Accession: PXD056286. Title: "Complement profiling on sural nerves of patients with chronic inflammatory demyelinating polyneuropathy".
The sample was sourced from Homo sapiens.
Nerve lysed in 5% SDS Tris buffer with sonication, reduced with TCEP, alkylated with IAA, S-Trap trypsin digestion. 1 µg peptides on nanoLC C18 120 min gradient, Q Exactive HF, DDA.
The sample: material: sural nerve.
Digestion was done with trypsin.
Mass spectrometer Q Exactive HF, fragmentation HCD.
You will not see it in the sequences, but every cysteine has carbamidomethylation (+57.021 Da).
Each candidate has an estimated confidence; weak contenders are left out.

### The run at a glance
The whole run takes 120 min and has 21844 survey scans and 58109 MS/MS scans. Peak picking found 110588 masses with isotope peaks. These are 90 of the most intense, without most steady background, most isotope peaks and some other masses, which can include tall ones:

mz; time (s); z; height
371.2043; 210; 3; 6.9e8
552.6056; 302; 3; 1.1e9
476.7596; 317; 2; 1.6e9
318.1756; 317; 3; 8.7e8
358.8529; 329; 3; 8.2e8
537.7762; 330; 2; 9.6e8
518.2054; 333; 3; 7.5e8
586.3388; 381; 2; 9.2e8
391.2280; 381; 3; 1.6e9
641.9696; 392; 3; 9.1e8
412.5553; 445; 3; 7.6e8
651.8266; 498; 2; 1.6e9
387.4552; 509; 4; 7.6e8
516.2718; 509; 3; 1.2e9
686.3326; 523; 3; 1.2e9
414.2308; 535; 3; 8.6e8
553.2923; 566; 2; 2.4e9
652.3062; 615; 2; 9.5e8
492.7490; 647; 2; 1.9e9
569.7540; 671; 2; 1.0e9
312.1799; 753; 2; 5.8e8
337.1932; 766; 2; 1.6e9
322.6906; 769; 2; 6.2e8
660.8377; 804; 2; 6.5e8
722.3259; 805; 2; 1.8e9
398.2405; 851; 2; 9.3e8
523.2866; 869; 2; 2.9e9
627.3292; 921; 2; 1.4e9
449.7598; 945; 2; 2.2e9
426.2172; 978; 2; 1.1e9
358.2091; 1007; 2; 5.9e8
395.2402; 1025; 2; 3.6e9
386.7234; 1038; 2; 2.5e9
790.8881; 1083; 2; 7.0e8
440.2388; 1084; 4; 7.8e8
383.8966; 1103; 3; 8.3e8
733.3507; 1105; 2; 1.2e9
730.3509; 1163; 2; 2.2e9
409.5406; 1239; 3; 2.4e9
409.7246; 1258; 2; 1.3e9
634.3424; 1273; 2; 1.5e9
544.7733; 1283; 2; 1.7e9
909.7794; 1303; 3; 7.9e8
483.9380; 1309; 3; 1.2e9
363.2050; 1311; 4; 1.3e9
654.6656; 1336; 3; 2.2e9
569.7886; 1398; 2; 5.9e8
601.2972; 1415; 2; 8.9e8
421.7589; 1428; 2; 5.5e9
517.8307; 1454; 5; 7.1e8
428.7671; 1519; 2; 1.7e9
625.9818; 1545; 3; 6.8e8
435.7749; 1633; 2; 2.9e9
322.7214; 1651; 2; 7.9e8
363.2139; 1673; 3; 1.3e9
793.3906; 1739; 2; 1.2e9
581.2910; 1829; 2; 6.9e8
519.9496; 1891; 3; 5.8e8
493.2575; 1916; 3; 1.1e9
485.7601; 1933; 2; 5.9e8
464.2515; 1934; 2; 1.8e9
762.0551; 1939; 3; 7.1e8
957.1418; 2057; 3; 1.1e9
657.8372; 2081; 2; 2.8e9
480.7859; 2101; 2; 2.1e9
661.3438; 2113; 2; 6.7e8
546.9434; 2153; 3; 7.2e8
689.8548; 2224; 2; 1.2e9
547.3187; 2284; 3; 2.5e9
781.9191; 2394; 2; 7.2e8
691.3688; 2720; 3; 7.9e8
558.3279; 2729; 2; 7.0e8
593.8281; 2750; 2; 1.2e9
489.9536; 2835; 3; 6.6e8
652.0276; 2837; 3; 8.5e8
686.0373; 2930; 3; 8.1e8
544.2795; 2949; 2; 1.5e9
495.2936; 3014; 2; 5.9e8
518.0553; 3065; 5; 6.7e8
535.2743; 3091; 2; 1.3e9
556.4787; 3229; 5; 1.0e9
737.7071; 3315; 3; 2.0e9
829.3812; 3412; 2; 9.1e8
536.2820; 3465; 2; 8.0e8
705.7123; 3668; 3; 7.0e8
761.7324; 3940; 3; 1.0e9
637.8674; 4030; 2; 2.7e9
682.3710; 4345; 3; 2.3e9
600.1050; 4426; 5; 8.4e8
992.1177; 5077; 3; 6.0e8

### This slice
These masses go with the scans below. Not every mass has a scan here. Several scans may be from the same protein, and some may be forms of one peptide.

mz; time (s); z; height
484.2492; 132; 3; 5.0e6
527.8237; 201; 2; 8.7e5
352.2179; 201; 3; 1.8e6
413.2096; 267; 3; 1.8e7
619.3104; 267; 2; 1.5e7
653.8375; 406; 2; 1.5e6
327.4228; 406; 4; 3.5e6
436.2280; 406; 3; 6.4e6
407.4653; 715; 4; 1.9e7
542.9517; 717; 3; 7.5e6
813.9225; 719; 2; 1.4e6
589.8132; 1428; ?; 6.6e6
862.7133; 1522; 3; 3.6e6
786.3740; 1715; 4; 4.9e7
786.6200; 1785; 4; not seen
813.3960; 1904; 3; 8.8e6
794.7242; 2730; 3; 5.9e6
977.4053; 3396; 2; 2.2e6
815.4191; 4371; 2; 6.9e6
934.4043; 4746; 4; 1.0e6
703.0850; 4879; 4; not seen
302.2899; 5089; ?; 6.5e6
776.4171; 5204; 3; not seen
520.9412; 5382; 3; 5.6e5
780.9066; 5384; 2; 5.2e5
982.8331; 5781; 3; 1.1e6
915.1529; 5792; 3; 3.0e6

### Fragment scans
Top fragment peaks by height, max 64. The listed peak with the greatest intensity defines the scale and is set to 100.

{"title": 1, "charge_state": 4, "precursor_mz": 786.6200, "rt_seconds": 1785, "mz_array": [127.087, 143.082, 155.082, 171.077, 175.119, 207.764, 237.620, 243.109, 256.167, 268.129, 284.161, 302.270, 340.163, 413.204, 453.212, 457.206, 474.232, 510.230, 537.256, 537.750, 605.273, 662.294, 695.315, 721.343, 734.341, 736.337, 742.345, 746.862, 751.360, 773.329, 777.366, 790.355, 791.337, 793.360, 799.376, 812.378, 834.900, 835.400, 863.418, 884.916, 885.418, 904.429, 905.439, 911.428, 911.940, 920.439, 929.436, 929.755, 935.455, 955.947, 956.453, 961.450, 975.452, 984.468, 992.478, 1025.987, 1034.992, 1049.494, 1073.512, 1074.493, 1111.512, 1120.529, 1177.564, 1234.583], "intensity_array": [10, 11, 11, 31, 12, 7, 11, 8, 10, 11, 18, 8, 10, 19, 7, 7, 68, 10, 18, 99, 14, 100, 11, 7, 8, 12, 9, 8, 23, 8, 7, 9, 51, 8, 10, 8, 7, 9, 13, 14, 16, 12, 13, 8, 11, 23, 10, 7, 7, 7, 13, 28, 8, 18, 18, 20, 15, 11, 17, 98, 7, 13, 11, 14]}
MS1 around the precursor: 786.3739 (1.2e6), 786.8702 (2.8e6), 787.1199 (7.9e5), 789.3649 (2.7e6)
Peaks accounted for: 175.119 y1, 799.376 b14²⁺, 904.429 y7, 905.439 y7 iso1, 1234.583 b11
Interpretation: MSLICSISNEVPEHPCVSPVSNHVYER isolated at M+3 - very weak, 15% or MSLICSISNEVPEHPCVSPVSN(deam)HVYER isolated at M+2 - very weak, 10% or MSLICSISN(deam)EVPEHPCVSPVSNHVYER isolated at M+2 - very weak, 10%
Deamidation and a 13C precursor both add about 1 Da.
From: Pre-mRNA-processing factor 19 (PRPF19, Q9UMS4), if the peptide is right

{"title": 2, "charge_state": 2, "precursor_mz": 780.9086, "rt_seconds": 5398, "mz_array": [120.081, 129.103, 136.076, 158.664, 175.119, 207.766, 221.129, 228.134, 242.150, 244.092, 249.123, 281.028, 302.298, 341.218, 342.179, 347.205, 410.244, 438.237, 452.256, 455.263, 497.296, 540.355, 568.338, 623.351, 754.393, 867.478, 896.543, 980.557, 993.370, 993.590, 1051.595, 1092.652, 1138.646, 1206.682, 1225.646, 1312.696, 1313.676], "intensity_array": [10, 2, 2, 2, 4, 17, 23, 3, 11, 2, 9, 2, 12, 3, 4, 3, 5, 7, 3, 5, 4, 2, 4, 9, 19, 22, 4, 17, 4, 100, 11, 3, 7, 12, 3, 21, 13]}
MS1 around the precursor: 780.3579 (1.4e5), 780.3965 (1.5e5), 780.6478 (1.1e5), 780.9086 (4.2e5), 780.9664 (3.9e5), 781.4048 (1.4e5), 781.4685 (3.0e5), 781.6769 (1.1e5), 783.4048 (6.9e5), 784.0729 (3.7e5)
Peaks accounted for: 120.081 Imm-F, 136.076 Imm-Y, 175.119 y1, 221.129 a2, 249.123 b2, 347.205 y3, 623.351 y5, 754.393 y6, 867.478 y7, 980.557 y8, 1051.595 y9, 1312.696 y12
Interpretation: TFSSSALLMYLATR - very strong, 99%
From: Laminin subunit alpha-2 (LAMA2, P24043)

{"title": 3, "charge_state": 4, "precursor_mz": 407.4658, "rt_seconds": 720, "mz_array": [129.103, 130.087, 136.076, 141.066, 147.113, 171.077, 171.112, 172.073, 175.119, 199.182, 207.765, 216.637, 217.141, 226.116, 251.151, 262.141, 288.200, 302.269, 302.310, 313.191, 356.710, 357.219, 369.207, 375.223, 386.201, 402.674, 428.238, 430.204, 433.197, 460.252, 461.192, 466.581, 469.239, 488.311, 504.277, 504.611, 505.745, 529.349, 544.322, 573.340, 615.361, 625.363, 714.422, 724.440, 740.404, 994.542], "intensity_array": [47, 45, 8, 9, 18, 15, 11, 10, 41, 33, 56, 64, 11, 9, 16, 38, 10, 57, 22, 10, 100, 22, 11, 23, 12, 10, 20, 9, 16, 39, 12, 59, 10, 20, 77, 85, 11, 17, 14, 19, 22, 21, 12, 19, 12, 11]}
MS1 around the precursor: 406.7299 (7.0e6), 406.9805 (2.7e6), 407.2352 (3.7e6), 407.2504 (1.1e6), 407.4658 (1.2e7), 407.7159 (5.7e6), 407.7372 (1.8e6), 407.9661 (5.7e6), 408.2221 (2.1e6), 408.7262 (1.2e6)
Peaks accounted for: 129.103 y1-H2O, 130.087 y1-NH3, 147.113 y1, 262.141 y2, 313.191 y5²⁺, 357.219 y3-H2O, 375.223 y3, 402.674 b8²⁺, 433.197 a4, 461.192 b4, 488.311 y4, 625.363 y5, 724.440 y6
Interpretation: ADHHATNGVVHLIDK - very strong, 99%
From: Transforming growth factor-beta-induced protein ig-h3 (TGFBI, Q15582)

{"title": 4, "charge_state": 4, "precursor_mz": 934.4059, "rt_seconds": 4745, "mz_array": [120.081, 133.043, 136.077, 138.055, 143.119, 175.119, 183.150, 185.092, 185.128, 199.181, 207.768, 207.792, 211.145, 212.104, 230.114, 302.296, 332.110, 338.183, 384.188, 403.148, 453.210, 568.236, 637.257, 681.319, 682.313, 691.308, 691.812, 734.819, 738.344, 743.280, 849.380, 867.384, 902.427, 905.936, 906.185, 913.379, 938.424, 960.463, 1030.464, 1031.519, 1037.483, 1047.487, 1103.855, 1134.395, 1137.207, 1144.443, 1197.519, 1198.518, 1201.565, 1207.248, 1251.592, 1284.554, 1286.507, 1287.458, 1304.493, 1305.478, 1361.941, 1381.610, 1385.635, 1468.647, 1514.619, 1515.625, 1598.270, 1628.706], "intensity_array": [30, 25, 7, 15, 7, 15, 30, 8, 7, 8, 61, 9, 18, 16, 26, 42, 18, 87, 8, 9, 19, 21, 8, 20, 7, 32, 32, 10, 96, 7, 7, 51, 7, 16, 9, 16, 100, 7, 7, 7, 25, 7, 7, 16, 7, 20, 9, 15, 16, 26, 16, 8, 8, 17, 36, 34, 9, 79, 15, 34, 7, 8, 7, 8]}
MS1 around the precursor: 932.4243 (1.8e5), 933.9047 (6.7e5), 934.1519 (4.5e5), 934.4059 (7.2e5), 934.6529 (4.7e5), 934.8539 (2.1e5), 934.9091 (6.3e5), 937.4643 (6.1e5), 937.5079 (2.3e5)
Peaks accounted for: 120.081 Imm-F, 133.043 Imm-C(cam), 136.077 Imm-Y, 143.119 a2, 175.119 y1, 183.150 internal LP-CO, 185.092 internal SP, 211.145 internal LP, 212.104 internal PN, 338.183 y2, 453.210 y3, 568.236 y4, 681.319 y5, 691.308 y12²⁺, 691.812 y12²⁺ iso1, 734.819 y13²⁺, 738.344 y6, 743.280 internal PNDCQQ, 849.380 y7-H2O, 867.384 y7, 913.379 b8, 938.424 y8, 1037.483 y9, 1144.443 b10, 1197.519 y10, 1198.518 y10 iso1, 1284.554 y11, 1287.458 b11-NH3, 1304.493 b11, 1381.610 y12, 1468.647 y13, 1514.619 b13, 1515.625 b13 iso1
Interpretation: GLPNDCQQCACPLISSSNNFSPSCVAEGLDDYR isolated at M+3 - strong, 95%
From: Laminin subunit alpha-2 (LAMA2, P24043)

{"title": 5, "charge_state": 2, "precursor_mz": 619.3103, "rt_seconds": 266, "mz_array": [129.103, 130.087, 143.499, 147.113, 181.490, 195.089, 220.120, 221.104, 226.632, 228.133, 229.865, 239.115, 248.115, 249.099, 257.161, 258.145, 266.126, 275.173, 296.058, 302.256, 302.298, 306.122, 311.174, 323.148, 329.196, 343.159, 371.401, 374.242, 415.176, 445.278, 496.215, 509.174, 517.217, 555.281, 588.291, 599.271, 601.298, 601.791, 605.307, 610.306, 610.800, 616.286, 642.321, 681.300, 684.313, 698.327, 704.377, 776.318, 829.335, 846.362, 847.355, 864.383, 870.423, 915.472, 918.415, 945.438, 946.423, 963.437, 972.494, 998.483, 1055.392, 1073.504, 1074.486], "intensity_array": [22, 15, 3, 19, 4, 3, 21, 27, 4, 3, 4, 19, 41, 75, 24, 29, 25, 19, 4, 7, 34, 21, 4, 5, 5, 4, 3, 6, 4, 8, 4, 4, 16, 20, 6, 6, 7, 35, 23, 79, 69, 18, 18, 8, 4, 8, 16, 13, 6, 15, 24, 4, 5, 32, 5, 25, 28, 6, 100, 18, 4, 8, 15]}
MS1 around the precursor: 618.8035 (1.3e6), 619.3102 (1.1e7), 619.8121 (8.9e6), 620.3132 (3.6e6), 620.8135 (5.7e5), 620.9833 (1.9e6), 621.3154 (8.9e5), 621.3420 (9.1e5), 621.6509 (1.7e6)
Peaks accounted for: 129.103 y1-H2O, 130.087 y1-NH3, 147.113 y1, 195.089 internal HG, 228.133 internal VQ, 248.115 b2-H2O, 249.099 b2-NH3, 257.161 y2-H2O, 258.145 y2-NH3, 266.126 b2, 275.173 y2, 306.122 b3-NH3, 311.174 internal PNV, 323.148 b3, 374.242 y3, 445.278 y4, 517.217 b5-NH3, 555.281 y10²⁺, 588.291 y5-NH3, 605.307 y5, 610.306 precursor-H2O²⁺, 610.800 precursor-NH3²⁺, 616.286 b6-NH3, 704.377 y6, 776.318 b7-NH3, 846.362 b8-H2O, 847.355 b8-NH3, 864.383 b8, 915.472 y8, 945.438 b9-H2O, 946.423 b9-NH3, 963.437 b9, 972.494 y9, 1073.504 b10-H2O, 1074.486 b10-NH3
Interpretation: QHGPNVCAVQK - very strong, 99%
From: Transforming growth factor-beta-induced protein ig-h3 (TGFBI, Q15582)

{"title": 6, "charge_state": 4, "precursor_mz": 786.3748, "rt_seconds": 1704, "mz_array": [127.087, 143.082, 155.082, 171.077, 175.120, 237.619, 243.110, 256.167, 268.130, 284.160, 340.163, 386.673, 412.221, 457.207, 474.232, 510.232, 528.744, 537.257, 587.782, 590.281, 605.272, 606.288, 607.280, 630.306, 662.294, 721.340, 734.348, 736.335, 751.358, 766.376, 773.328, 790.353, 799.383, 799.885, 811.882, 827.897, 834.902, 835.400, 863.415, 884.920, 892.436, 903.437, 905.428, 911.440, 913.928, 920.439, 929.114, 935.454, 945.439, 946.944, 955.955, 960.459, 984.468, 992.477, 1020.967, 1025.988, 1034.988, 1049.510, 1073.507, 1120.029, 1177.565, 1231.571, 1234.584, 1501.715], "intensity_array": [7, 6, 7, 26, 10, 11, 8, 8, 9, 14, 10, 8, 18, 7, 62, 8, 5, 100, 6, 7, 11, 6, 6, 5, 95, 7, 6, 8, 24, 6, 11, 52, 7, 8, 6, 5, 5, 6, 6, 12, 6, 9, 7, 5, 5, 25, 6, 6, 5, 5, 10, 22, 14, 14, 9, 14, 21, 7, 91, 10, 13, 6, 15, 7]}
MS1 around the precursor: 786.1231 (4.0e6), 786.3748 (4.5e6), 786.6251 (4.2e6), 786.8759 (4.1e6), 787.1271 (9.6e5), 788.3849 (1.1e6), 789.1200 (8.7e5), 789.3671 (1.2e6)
Peaks accounted for: none
Interpretation: unassigned

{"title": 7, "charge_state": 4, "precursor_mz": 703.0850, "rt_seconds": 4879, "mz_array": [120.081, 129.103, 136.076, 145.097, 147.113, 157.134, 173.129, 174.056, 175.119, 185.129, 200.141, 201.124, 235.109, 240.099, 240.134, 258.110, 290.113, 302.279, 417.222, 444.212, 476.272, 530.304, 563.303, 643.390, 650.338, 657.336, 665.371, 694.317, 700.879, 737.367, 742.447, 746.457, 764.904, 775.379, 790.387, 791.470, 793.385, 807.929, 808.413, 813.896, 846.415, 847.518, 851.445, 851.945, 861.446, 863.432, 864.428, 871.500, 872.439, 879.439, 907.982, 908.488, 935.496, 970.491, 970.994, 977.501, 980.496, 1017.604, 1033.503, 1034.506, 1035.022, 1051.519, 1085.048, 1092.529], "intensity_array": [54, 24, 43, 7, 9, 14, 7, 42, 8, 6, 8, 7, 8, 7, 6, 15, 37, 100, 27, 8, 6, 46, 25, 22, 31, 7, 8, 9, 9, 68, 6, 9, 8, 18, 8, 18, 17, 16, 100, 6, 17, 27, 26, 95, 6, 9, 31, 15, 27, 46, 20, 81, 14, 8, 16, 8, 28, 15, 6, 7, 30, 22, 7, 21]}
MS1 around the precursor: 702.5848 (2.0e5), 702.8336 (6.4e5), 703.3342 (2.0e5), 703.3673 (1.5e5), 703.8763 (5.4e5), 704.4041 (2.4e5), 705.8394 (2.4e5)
Peaks accounted for: 120.081 Imm-F, 129.103 y1-H2O, 136.076 Imm-Y, 147.113 y1, 157.134 internal AL-CO, 173.129 internal SL-CO, 185.129 internal AL, 201.124 internal SL, 240.134 b2-H2O, 476.272 y4, 563.303 y5, 650.338 y6, 694.317 b5, 737.367 y7, 775.379 b6-H2O, 790.387 y8-H2O, 793.385 b6, 808.413 y8, 846.415 b7-H2O, 861.446 y9-H2O, 864.428 b7, 879.439 y9, 977.501 b8, 980.496 y10, 1033.503 y11-H2O, 1034.506 y11-NH3, 1051.519 y11, 1092.529 b9
Interpretation: EKLCYVALDFENEM(ox)ATAASSSSLEK - strong, 90%
From: Actin, alpha skeletal muscle (ACTA1, P68133) (or a close relative)

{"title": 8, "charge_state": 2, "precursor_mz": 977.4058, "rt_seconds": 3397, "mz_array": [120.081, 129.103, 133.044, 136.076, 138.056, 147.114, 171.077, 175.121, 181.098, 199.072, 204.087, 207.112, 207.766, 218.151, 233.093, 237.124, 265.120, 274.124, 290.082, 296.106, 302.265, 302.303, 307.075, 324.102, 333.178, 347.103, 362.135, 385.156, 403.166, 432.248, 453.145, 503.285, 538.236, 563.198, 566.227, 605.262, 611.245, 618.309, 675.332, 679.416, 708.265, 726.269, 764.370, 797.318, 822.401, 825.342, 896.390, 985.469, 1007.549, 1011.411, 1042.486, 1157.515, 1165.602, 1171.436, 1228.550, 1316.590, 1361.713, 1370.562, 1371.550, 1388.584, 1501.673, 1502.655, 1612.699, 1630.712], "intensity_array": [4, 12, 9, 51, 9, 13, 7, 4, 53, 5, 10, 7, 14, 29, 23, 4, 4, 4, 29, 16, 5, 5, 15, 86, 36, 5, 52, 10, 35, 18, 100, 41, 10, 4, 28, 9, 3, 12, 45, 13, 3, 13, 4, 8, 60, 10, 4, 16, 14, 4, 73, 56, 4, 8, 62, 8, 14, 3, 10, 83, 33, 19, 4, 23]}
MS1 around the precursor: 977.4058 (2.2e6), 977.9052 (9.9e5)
Peaks accounted for: 120.081 Imm-F, 129.103 y1-H2O, 133.044 Imm-C(cam), 136.076 Imm-Y, 147.114 y1, 218.151 y2, 274.124 internal LC, 290.082 internal CE, 296.106 a2, 324.102 b2, 333.178 y3, 347.103 internal CAD, 385.156 internal CEL-H2O, 403.166 internal CEL, 432.248 y4, 453.145 b3, 503.285 y5, 538.236 a4, 563.198 internal CELC, 566.227 b4, 618.309 y6, 675.332 y7, 822.401 y8, 985.469 y9, 1042.486 y10, 1157.515 y11, 1228.550 y12, 1370.562 y13-H2O, 1371.550 y13-NH3, 1388.584 y13, 1501.673 y14, 1612.699 y15-H2O, 1630.712 y15
Interpretation: YCELCADGYFGDAVDAK - very strong, 99%
From: Laminin subunit alpha-2 (LAMA2, P24043)

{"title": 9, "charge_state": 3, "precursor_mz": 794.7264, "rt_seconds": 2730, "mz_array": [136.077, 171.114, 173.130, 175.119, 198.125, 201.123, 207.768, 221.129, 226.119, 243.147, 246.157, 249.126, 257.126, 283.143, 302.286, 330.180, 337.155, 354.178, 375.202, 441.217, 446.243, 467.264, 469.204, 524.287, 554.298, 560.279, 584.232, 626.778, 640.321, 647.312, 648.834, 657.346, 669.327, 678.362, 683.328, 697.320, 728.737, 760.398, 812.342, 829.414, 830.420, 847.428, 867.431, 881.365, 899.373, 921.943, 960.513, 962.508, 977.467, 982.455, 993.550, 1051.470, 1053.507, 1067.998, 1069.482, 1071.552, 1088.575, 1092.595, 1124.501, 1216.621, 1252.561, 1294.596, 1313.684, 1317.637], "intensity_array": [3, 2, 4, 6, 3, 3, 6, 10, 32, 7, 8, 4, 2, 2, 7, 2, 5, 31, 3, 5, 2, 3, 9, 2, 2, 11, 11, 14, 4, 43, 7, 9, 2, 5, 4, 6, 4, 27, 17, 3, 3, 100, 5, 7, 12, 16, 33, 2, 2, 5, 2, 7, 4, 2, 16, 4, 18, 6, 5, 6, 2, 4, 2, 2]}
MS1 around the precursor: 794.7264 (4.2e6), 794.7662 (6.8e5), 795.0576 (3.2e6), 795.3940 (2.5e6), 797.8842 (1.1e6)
Peaks accounted for: 171.114 b2, 173.130 internal IS-CO, 175.119 y1, 198.125 internal PQ-CO, 201.123 internal IS, 226.119 internal PQ, 246.157 y2, 257.126 internal QQ, 354.178 internal PQQ, 375.202 y3, 446.243 y4, 467.264 internal PQQI, 469.204 internal PQQD, 524.287 b5, 554.298 internal PQQIS, 560.279 y5, 584.232 internal PQQDD, 647.312 y6, 648.834 y12-NH3²⁺, 657.346 y12²⁺, 697.320 internal PQQDDL, 760.398 y7, 829.414 y8-H2O, 830.420 y8-H2O iso1, 847.428 y8, 867.431 b8, 960.513 y9, 982.455 b9, 1051.470 b10-H2O, 1069.482 b10, 1071.552 y10-NH3, 1088.575 y10, 1216.621 y11, 1294.596 b12, 1313.684 y12
Interpretation: VAPQQDDLDSPQQISISNAEAR - very strong, 99%
From: Laminin subunit alpha-2 (LAMA2, P24043)

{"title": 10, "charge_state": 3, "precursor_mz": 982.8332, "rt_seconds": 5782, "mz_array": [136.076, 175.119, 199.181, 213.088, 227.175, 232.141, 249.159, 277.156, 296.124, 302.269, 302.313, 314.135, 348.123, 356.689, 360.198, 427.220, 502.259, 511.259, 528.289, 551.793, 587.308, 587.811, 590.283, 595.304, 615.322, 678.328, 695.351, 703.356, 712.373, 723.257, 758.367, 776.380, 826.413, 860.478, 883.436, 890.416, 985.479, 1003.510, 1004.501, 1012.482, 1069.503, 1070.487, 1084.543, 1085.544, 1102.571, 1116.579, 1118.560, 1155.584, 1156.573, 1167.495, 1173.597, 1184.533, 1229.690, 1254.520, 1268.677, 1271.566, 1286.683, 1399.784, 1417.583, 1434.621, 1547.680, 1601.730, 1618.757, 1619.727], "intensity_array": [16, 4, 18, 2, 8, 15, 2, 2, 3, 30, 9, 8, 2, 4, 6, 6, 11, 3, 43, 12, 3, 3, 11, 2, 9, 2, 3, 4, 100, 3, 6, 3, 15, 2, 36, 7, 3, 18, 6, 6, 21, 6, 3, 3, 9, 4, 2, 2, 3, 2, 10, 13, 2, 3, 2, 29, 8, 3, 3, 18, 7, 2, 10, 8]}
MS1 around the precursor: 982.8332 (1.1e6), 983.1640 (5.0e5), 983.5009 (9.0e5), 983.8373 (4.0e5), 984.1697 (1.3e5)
Peaks accounted for: 136.076 Imm-Y, 175.119 y1, 199.181 a2, 213.088 internal PD, 227.175 b2, 232.141 y2, 249.159 internal LY-CO, 277.156 internal LY, 296.124 internal PDT-H2O, 314.135 internal PDT, 356.689 y7²⁺, 360.198 y3, 427.220 internal IPDT, 511.259 y5-NH3, 528.289 y5, 590.283 internal PDTLY, 615.322 y6, 695.351 y7-NH3, 712.373 y7, 826.413 y8, 883.436 y9, 1012.482 y10, 1069.503 y11, 1116.579 b10, 1167.495 y12-NH3, 1184.533 y12, 1229.690 b11, 1254.520 y13-NH3, 1271.566 y13, 1399.784 b13, 1417.583 y14-NH3, 1434.621 y14, 1601.730 y16-NH3, 1618.757 y16
Interpretation: LIPDTLYSVNLVALYSDGEGNPSPAQGR - very strong, 99%
From: Collagen alpha-1(XII) chain (COL12A1, Q99715)

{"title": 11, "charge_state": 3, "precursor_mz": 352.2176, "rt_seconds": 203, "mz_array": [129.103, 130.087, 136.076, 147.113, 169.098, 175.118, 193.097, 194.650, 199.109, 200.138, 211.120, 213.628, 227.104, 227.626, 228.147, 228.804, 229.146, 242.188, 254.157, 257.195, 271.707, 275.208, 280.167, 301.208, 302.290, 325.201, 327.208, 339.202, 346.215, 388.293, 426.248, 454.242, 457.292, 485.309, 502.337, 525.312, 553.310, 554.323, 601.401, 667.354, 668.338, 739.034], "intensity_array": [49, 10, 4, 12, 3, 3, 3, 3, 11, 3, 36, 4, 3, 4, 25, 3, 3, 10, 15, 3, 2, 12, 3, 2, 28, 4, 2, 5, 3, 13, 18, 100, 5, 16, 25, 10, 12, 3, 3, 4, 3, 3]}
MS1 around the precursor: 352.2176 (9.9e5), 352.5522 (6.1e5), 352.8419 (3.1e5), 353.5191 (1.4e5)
Peaks accounted for: 129.103 y1-H2O, 130.087 y1-NH3, 147.113 y1, 194.650 y3²⁺, 199.109 internal PE-CO, 211.120 b2-NH3, 227.104 internal PE, 227.626 b4²⁺, 228.147 b2, 242.188 internal LK, 257.195 y2-H2O, 275.208 y2, 301.208 y5²⁺, 325.201 b3, 346.215 precursor-H2O³⁺, 388.293 y3, 426.248 a4, 454.242 b4, 485.309 y4-NH3, 502.337 y4, 553.310 b5, 601.401 y5, 667.354 b6
Interpretation: ARPEVNLKK - very strong, 99%
From: Laminin subunit alpha-2 (LAMA2, P24043)

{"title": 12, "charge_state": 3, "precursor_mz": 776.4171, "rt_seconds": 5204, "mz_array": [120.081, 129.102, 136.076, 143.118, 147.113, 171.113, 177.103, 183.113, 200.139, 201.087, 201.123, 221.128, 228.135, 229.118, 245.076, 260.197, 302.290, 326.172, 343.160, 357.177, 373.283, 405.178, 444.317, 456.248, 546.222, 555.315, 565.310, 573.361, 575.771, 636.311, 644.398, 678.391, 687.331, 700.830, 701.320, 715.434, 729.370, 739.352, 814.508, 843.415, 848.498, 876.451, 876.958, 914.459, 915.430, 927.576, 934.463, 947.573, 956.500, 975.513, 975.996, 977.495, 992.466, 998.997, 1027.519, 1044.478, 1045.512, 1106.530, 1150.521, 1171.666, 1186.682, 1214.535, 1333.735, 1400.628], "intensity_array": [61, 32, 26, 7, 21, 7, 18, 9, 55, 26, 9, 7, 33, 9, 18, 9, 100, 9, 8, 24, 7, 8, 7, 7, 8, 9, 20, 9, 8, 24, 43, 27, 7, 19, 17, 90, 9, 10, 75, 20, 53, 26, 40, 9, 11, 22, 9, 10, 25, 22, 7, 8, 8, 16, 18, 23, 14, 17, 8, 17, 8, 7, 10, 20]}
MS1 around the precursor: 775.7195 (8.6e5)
Peaks accounted for: 129.102 y1-H2O, 147.113 y1, 200.139 a2, 228.135 b2, 260.197 y2, 343.160 internal AAEA, 357.177 b3, 373.283 y3, 444.317 y4, 573.361 y5, 636.311 b11²⁺, 644.398 y6, 700.830 b12²⁺, 715.434 y7, 814.508 y8, 843.415 b7, 956.500 b8, 1171.666 y11
Interpretation: NLETQKEIAEDELVAAEALLK - very strong, 99%
From: Laminin subunit alpha-2 (LAMA2, P24043)
Probable co-eluting peptide: QGQYSPM(ox)AIEEQVAVIYAGVR [z=3] - 565.310 y5, 678.391 y6, 848.498 y8, 947.573 y9

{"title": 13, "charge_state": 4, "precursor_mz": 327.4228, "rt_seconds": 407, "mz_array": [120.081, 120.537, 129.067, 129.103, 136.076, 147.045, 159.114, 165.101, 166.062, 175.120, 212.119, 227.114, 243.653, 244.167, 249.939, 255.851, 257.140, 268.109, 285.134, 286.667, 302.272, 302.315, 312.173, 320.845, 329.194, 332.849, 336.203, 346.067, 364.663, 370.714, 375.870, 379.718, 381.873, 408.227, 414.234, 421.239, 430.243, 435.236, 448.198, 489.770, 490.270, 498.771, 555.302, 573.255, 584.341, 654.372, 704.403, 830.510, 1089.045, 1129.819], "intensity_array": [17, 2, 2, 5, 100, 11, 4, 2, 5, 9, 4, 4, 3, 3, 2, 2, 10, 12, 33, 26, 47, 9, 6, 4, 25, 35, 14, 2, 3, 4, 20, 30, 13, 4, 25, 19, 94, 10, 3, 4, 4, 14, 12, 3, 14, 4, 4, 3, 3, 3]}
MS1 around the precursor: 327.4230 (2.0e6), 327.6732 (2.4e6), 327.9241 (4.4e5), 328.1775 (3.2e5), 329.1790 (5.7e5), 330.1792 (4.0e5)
Peaks accounted for: 120.081 Imm-F, 136.076 Imm-Y, 165.101 y3²⁺, 175.120 y1, 257.140 internal FH-CO, 285.134 internal FH, 286.667 y5²⁺, 329.194 y3, 332.849 y9³⁺, 336.203 y6²⁺, 370.714 y7-H2O²⁺, 379.718 y7²⁺, 381.873 y10³⁺, 421.239 y8-H2O²⁺, 430.243 y8²⁺, 448.198 b3, 489.770 y9-H2O²⁺, 490.270 y9-H2O²⁺ iso1, 498.771 y9²⁺, 555.302 y5-NH3, 654.372 y6-NH3
Interpretation: YFHTSVSRPGR - very strong, 99%
From: HLA class I histocompatibility antigen, alpha chain E (HLA-E, P13747)

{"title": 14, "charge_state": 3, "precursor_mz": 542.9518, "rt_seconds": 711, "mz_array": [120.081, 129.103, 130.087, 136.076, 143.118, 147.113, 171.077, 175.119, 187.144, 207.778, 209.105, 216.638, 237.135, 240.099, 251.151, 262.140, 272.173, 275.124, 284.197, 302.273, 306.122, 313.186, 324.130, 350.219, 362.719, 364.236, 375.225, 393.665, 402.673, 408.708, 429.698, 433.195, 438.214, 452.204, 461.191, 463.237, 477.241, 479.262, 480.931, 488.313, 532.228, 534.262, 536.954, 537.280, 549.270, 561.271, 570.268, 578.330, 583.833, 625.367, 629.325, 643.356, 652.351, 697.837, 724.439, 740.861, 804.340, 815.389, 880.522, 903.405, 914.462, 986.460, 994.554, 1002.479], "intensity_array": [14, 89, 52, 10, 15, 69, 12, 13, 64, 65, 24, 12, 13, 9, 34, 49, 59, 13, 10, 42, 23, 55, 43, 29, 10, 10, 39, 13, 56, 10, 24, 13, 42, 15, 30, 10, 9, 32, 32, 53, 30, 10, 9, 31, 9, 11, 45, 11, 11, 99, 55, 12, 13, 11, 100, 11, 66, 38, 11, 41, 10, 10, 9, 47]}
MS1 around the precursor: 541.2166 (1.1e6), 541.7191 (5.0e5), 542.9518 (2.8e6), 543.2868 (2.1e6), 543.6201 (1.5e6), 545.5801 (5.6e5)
Same neutral mass as scan 3, at another charge and at about the same time. Recurring here: scan 3's b8²⁺, y1, y2, y3, y4, y5, y5²⁺ and y6.
Peaks accounted for: 129.103 y1-H2O, 130.087 y1-NH3, 147.113 y1, 209.105 internal HA, 237.135 internal VH, 251.151 internal HL, 262.140 y2, 275.124 internal HH, 306.122 b3-H2O, 313.186 y5²⁺, 324.130 b3, 350.219 internal VHL, 362.719 y6²⁺, 364.236 internal HLI, 375.225 y3, 393.665 b8-H2O²⁺, 402.673 b8²⁺, 433.195 a4, 452.204 b9²⁺, 461.191 b4, 479.262 internal HLID, 480.931 y13³⁺, 488.313 y4, 532.228 b5, 536.954 precursor-H2O³⁺, 537.280 precursor-NH3³⁺, 561.271 b11-H2O²⁺, 570.268 b11²⁺, 583.833 y11²⁺, 625.367 y5, 643.356 y12-H2O²⁺, 652.351 y12²⁺, 724.439 y6, 740.861 b14²⁺, 804.340 b8, 880.522 y8, 903.405 b9, 994.554 y9, 1002.479 b10
Interpretation: ADHHATNGVVHLIDK - very strong, 99%
From: Transforming growth factor-beta-induced protein ig-h3 (TGFBI, Q15582)

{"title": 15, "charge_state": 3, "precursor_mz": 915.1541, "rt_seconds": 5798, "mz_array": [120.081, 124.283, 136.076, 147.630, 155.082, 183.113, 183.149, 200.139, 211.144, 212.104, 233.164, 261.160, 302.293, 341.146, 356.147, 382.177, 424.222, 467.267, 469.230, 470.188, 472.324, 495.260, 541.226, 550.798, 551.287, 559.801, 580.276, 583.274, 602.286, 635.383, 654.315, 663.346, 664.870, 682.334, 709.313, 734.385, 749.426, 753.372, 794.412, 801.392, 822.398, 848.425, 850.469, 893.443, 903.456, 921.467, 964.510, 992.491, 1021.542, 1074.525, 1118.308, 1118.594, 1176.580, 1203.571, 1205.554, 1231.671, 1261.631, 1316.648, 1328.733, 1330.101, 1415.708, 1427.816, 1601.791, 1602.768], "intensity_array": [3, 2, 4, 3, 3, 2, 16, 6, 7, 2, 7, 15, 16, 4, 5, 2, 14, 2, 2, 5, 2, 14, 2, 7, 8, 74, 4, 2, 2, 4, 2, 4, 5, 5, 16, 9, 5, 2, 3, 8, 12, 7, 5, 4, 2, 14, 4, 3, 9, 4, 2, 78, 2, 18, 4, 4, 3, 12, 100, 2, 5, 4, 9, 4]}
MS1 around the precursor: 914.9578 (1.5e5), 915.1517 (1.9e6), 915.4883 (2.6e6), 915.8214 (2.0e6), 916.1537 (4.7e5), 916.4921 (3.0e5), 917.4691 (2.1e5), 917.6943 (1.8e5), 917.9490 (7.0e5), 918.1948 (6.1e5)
Peaks accounted for: 120.081 Imm-F, 136.076 Imm-Y, 155.082 internal GP, 183.149 internal PI-CO, 211.144 internal PI, 212.104 internal GGP, 233.164 a2, 261.160 b2, 341.146 internal GGPE, 356.147 internal PEE, 382.177 internal FYA, 424.222 b3, 467.267 a4, 469.230 internal PEEL, 472.324 y4, 495.260 b4, 550.798 y10-H2O²⁺, 551.287 y10-NH3²⁺, 559.801 y10²⁺, 635.383 y5, 663.346 b6, 664.870 y12²⁺, 734.385 b7, 749.426 y6, 848.425 b9, 850.469 y7, 964.510 y8, 1021.542 y9, 1074.525 b11, 1118.594 y10, 1203.571 b12, 1231.671 y11, 1316.648 b13, 1328.733 y12, 1415.708 b14, 1427.816 y13
Interpretation: LFYAPAAGGPEELVPIPGNTNYAILR - very strong, 99%
From: Collagen alpha-1(XII) chain (COL12A1, Q99715)

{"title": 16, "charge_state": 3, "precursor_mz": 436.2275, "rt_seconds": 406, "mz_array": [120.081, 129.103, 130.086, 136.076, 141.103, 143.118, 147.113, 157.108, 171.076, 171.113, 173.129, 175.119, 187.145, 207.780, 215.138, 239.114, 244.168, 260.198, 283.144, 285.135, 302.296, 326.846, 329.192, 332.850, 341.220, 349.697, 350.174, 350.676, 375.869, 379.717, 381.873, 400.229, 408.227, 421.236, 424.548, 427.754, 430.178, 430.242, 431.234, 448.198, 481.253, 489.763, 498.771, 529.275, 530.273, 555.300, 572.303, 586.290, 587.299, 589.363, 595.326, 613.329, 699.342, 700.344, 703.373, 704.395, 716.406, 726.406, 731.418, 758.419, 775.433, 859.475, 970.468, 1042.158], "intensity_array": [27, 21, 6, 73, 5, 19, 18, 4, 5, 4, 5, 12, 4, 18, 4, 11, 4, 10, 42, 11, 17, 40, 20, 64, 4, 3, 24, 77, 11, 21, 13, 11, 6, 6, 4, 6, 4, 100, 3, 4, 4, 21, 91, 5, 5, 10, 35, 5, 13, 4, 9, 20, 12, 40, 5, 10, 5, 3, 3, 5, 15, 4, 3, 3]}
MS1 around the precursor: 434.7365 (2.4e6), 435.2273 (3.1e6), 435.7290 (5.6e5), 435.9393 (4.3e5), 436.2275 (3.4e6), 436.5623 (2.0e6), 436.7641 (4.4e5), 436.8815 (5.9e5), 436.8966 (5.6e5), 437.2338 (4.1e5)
The same neutral mass as scan 13, in a different charge state and at about the same time. The peaks in common include scan 13's b3, y1, y3, y7²⁺, y8²⁺, y9²⁺, y9³⁺ and y10³⁺.
Peaks accounted for: 120.081 Imm-F, 136.076 Imm-Y, 157.108 y1-H2O, 175.119 y1, 239.114 internal HT, 283.144 a2, 285.135 internal FH, 329.192 y3, 332.850 y9³⁺, 379.717 y7²⁺, 381.873 y10³⁺, 421.236 y8-H2O²⁺, 430.242 y8²⁺, 448.198 b3, 489.763 y9-H2O²⁺, 498.771 y9²⁺, 555.300 y5-NH3, 572.303 y10²⁺, 758.419 y7, 859.475 y8
Interpretation: YFHTSVSRPGR - very strong, 99%
From: HLA class I histocompatibility antigen, alpha chain E (HLA-E, P13747)

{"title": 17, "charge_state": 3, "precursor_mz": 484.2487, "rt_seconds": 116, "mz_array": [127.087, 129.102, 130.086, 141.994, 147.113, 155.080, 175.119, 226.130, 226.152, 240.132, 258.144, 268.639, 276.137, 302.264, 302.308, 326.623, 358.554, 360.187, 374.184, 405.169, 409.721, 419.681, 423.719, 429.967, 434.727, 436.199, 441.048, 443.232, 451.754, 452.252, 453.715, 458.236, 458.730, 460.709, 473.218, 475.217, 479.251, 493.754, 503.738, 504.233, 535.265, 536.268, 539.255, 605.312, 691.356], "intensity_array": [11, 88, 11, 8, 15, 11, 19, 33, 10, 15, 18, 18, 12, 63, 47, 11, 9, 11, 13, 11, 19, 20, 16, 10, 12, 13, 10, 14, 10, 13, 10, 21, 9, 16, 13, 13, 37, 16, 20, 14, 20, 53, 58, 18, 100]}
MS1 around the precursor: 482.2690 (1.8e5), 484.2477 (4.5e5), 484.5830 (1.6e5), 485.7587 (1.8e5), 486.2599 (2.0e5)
Compared with scan 5, this peptide measures about 213.12 Da heavier. The peaks in common include that scan's y1 and y5. Moved by the same mass: that scan's b2 to 479.251 (b4 here), b3 to 536.268 (b5 here).
Peaks accounted for: 129.102 y1-H2O, 130.086 y1-NH3, 147.113 y1, 240.132 b4²⁺, 258.144 y2-NH3, 268.639 b5²⁺, 374.184 b7²⁺, 409.721 y7²⁺, 423.719 b8²⁺, 458.236 y8²⁺, 479.251 b4, 503.738 b9²⁺, 536.268 b5, 539.255 b10²⁺, 605.312 y5
Interpretation: GRQHGPNVCAVQK - very strong, 99%
From: Transforming growth factor-beta-induced protein ig-h3 (TGFBI, Q15582)

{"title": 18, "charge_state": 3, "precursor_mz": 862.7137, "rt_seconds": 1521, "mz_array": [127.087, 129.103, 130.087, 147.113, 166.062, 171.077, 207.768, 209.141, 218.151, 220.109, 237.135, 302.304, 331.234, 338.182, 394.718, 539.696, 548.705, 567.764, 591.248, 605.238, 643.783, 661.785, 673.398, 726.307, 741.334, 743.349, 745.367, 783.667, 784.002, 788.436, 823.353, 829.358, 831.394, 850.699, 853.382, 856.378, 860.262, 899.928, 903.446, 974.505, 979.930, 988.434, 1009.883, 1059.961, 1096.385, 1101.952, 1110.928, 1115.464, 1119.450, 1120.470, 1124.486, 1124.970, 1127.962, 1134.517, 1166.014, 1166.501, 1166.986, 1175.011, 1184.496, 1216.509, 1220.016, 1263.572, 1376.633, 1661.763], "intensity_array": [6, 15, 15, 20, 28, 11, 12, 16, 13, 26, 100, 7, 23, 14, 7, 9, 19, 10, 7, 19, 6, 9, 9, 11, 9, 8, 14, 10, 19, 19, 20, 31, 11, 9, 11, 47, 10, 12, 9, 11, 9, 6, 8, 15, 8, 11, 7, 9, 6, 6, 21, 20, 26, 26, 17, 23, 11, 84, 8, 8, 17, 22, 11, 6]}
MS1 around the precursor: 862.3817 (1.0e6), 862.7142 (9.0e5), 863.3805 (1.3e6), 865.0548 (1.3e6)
Peaks accounted for: none
Interpretation: none found

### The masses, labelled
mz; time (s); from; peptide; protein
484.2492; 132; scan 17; GRQHGPNVCAVQK; TGFBI
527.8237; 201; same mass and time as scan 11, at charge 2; ARPEVNLKK; LAMA2
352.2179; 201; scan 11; ARPEVNLKK; LAMA2
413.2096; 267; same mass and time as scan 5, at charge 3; QHGPNVCAVQK; TGFBI
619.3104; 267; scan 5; QHGPNVCAVQK; TGFBI
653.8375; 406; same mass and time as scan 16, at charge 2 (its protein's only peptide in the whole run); YFHTSVSRPGR; HLA-E (rests on one peptide)
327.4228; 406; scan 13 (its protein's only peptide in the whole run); YFHTSVSRPGR; HLA-E (rests on one peptide)
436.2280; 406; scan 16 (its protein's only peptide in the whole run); YFHTSVSRPGR; HLA-E (rests on one peptide)
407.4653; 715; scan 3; ADHHATNGVVHLIDK; TGFBI
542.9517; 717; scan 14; ADHHATNGVVHLIDK; TGFBI
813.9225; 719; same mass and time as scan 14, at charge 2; ADHHATNGVVHLIDK; TGFBI
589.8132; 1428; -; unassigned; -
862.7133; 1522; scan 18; unassigned; -
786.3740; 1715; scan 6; unassigned; -
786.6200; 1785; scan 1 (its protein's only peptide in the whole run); MSLICSISNEVPEHPCVSPVSNHVYER isolated at M+3 (only a guess); PRPF19, if the peptide is right (rests on one peptide)
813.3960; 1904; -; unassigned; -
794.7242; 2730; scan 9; VAPQQDDLDSPQQISISNAEAR; LAMA2
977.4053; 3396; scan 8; YCELCADGYFGDAVDAK; LAMA2
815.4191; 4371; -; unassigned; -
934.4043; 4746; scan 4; GLPNDCQQCACPLISSSNNFSPSCVAEGLDDYR isolated at M+3; LAMA2
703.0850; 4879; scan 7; EKLCYVALDFENEM(ox)ATAASSSSLEK; ACTA1 (or a close relative)
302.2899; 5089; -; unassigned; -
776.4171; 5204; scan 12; NLETQKEIAEDELVAAEALLK; LAMA2
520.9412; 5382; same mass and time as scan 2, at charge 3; TFSSSALLMYLATR; LAMA2
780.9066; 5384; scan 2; TFSSSALLMYLATR; LAMA2
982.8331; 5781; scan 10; LIPDTLYSVNLVALYSDGEGNPSPAQGR; COL12A1
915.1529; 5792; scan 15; LFYAPAAGGPEELVPIPGNTNYAILR; COL12A1

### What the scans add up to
- Scans 2, 4, 8, 9, 11 and 12: 6 peptides of Laminin subunit alpha-2 (LAMA2, P24043). These scans cover residues 554-575, 897-913, 1461-1493, 1732-1752, 2370-2383 and 2483-2491 of its 3122 residues.
- Scans 3, 5, 14 and 17: 3 peptides of Transforming growth factor-beta-induced protein ig-h3 (TGFBI, Q15582). These scans cover residues 41-53 and 220-234 of its 683 residues.
- Scans 10 and 15: 2 peptides of Collagen alpha-1(XII) chain (COL12A1, Q99715). These scans cover residues 1876-1901 and 1994-2021 of its 3063 residues.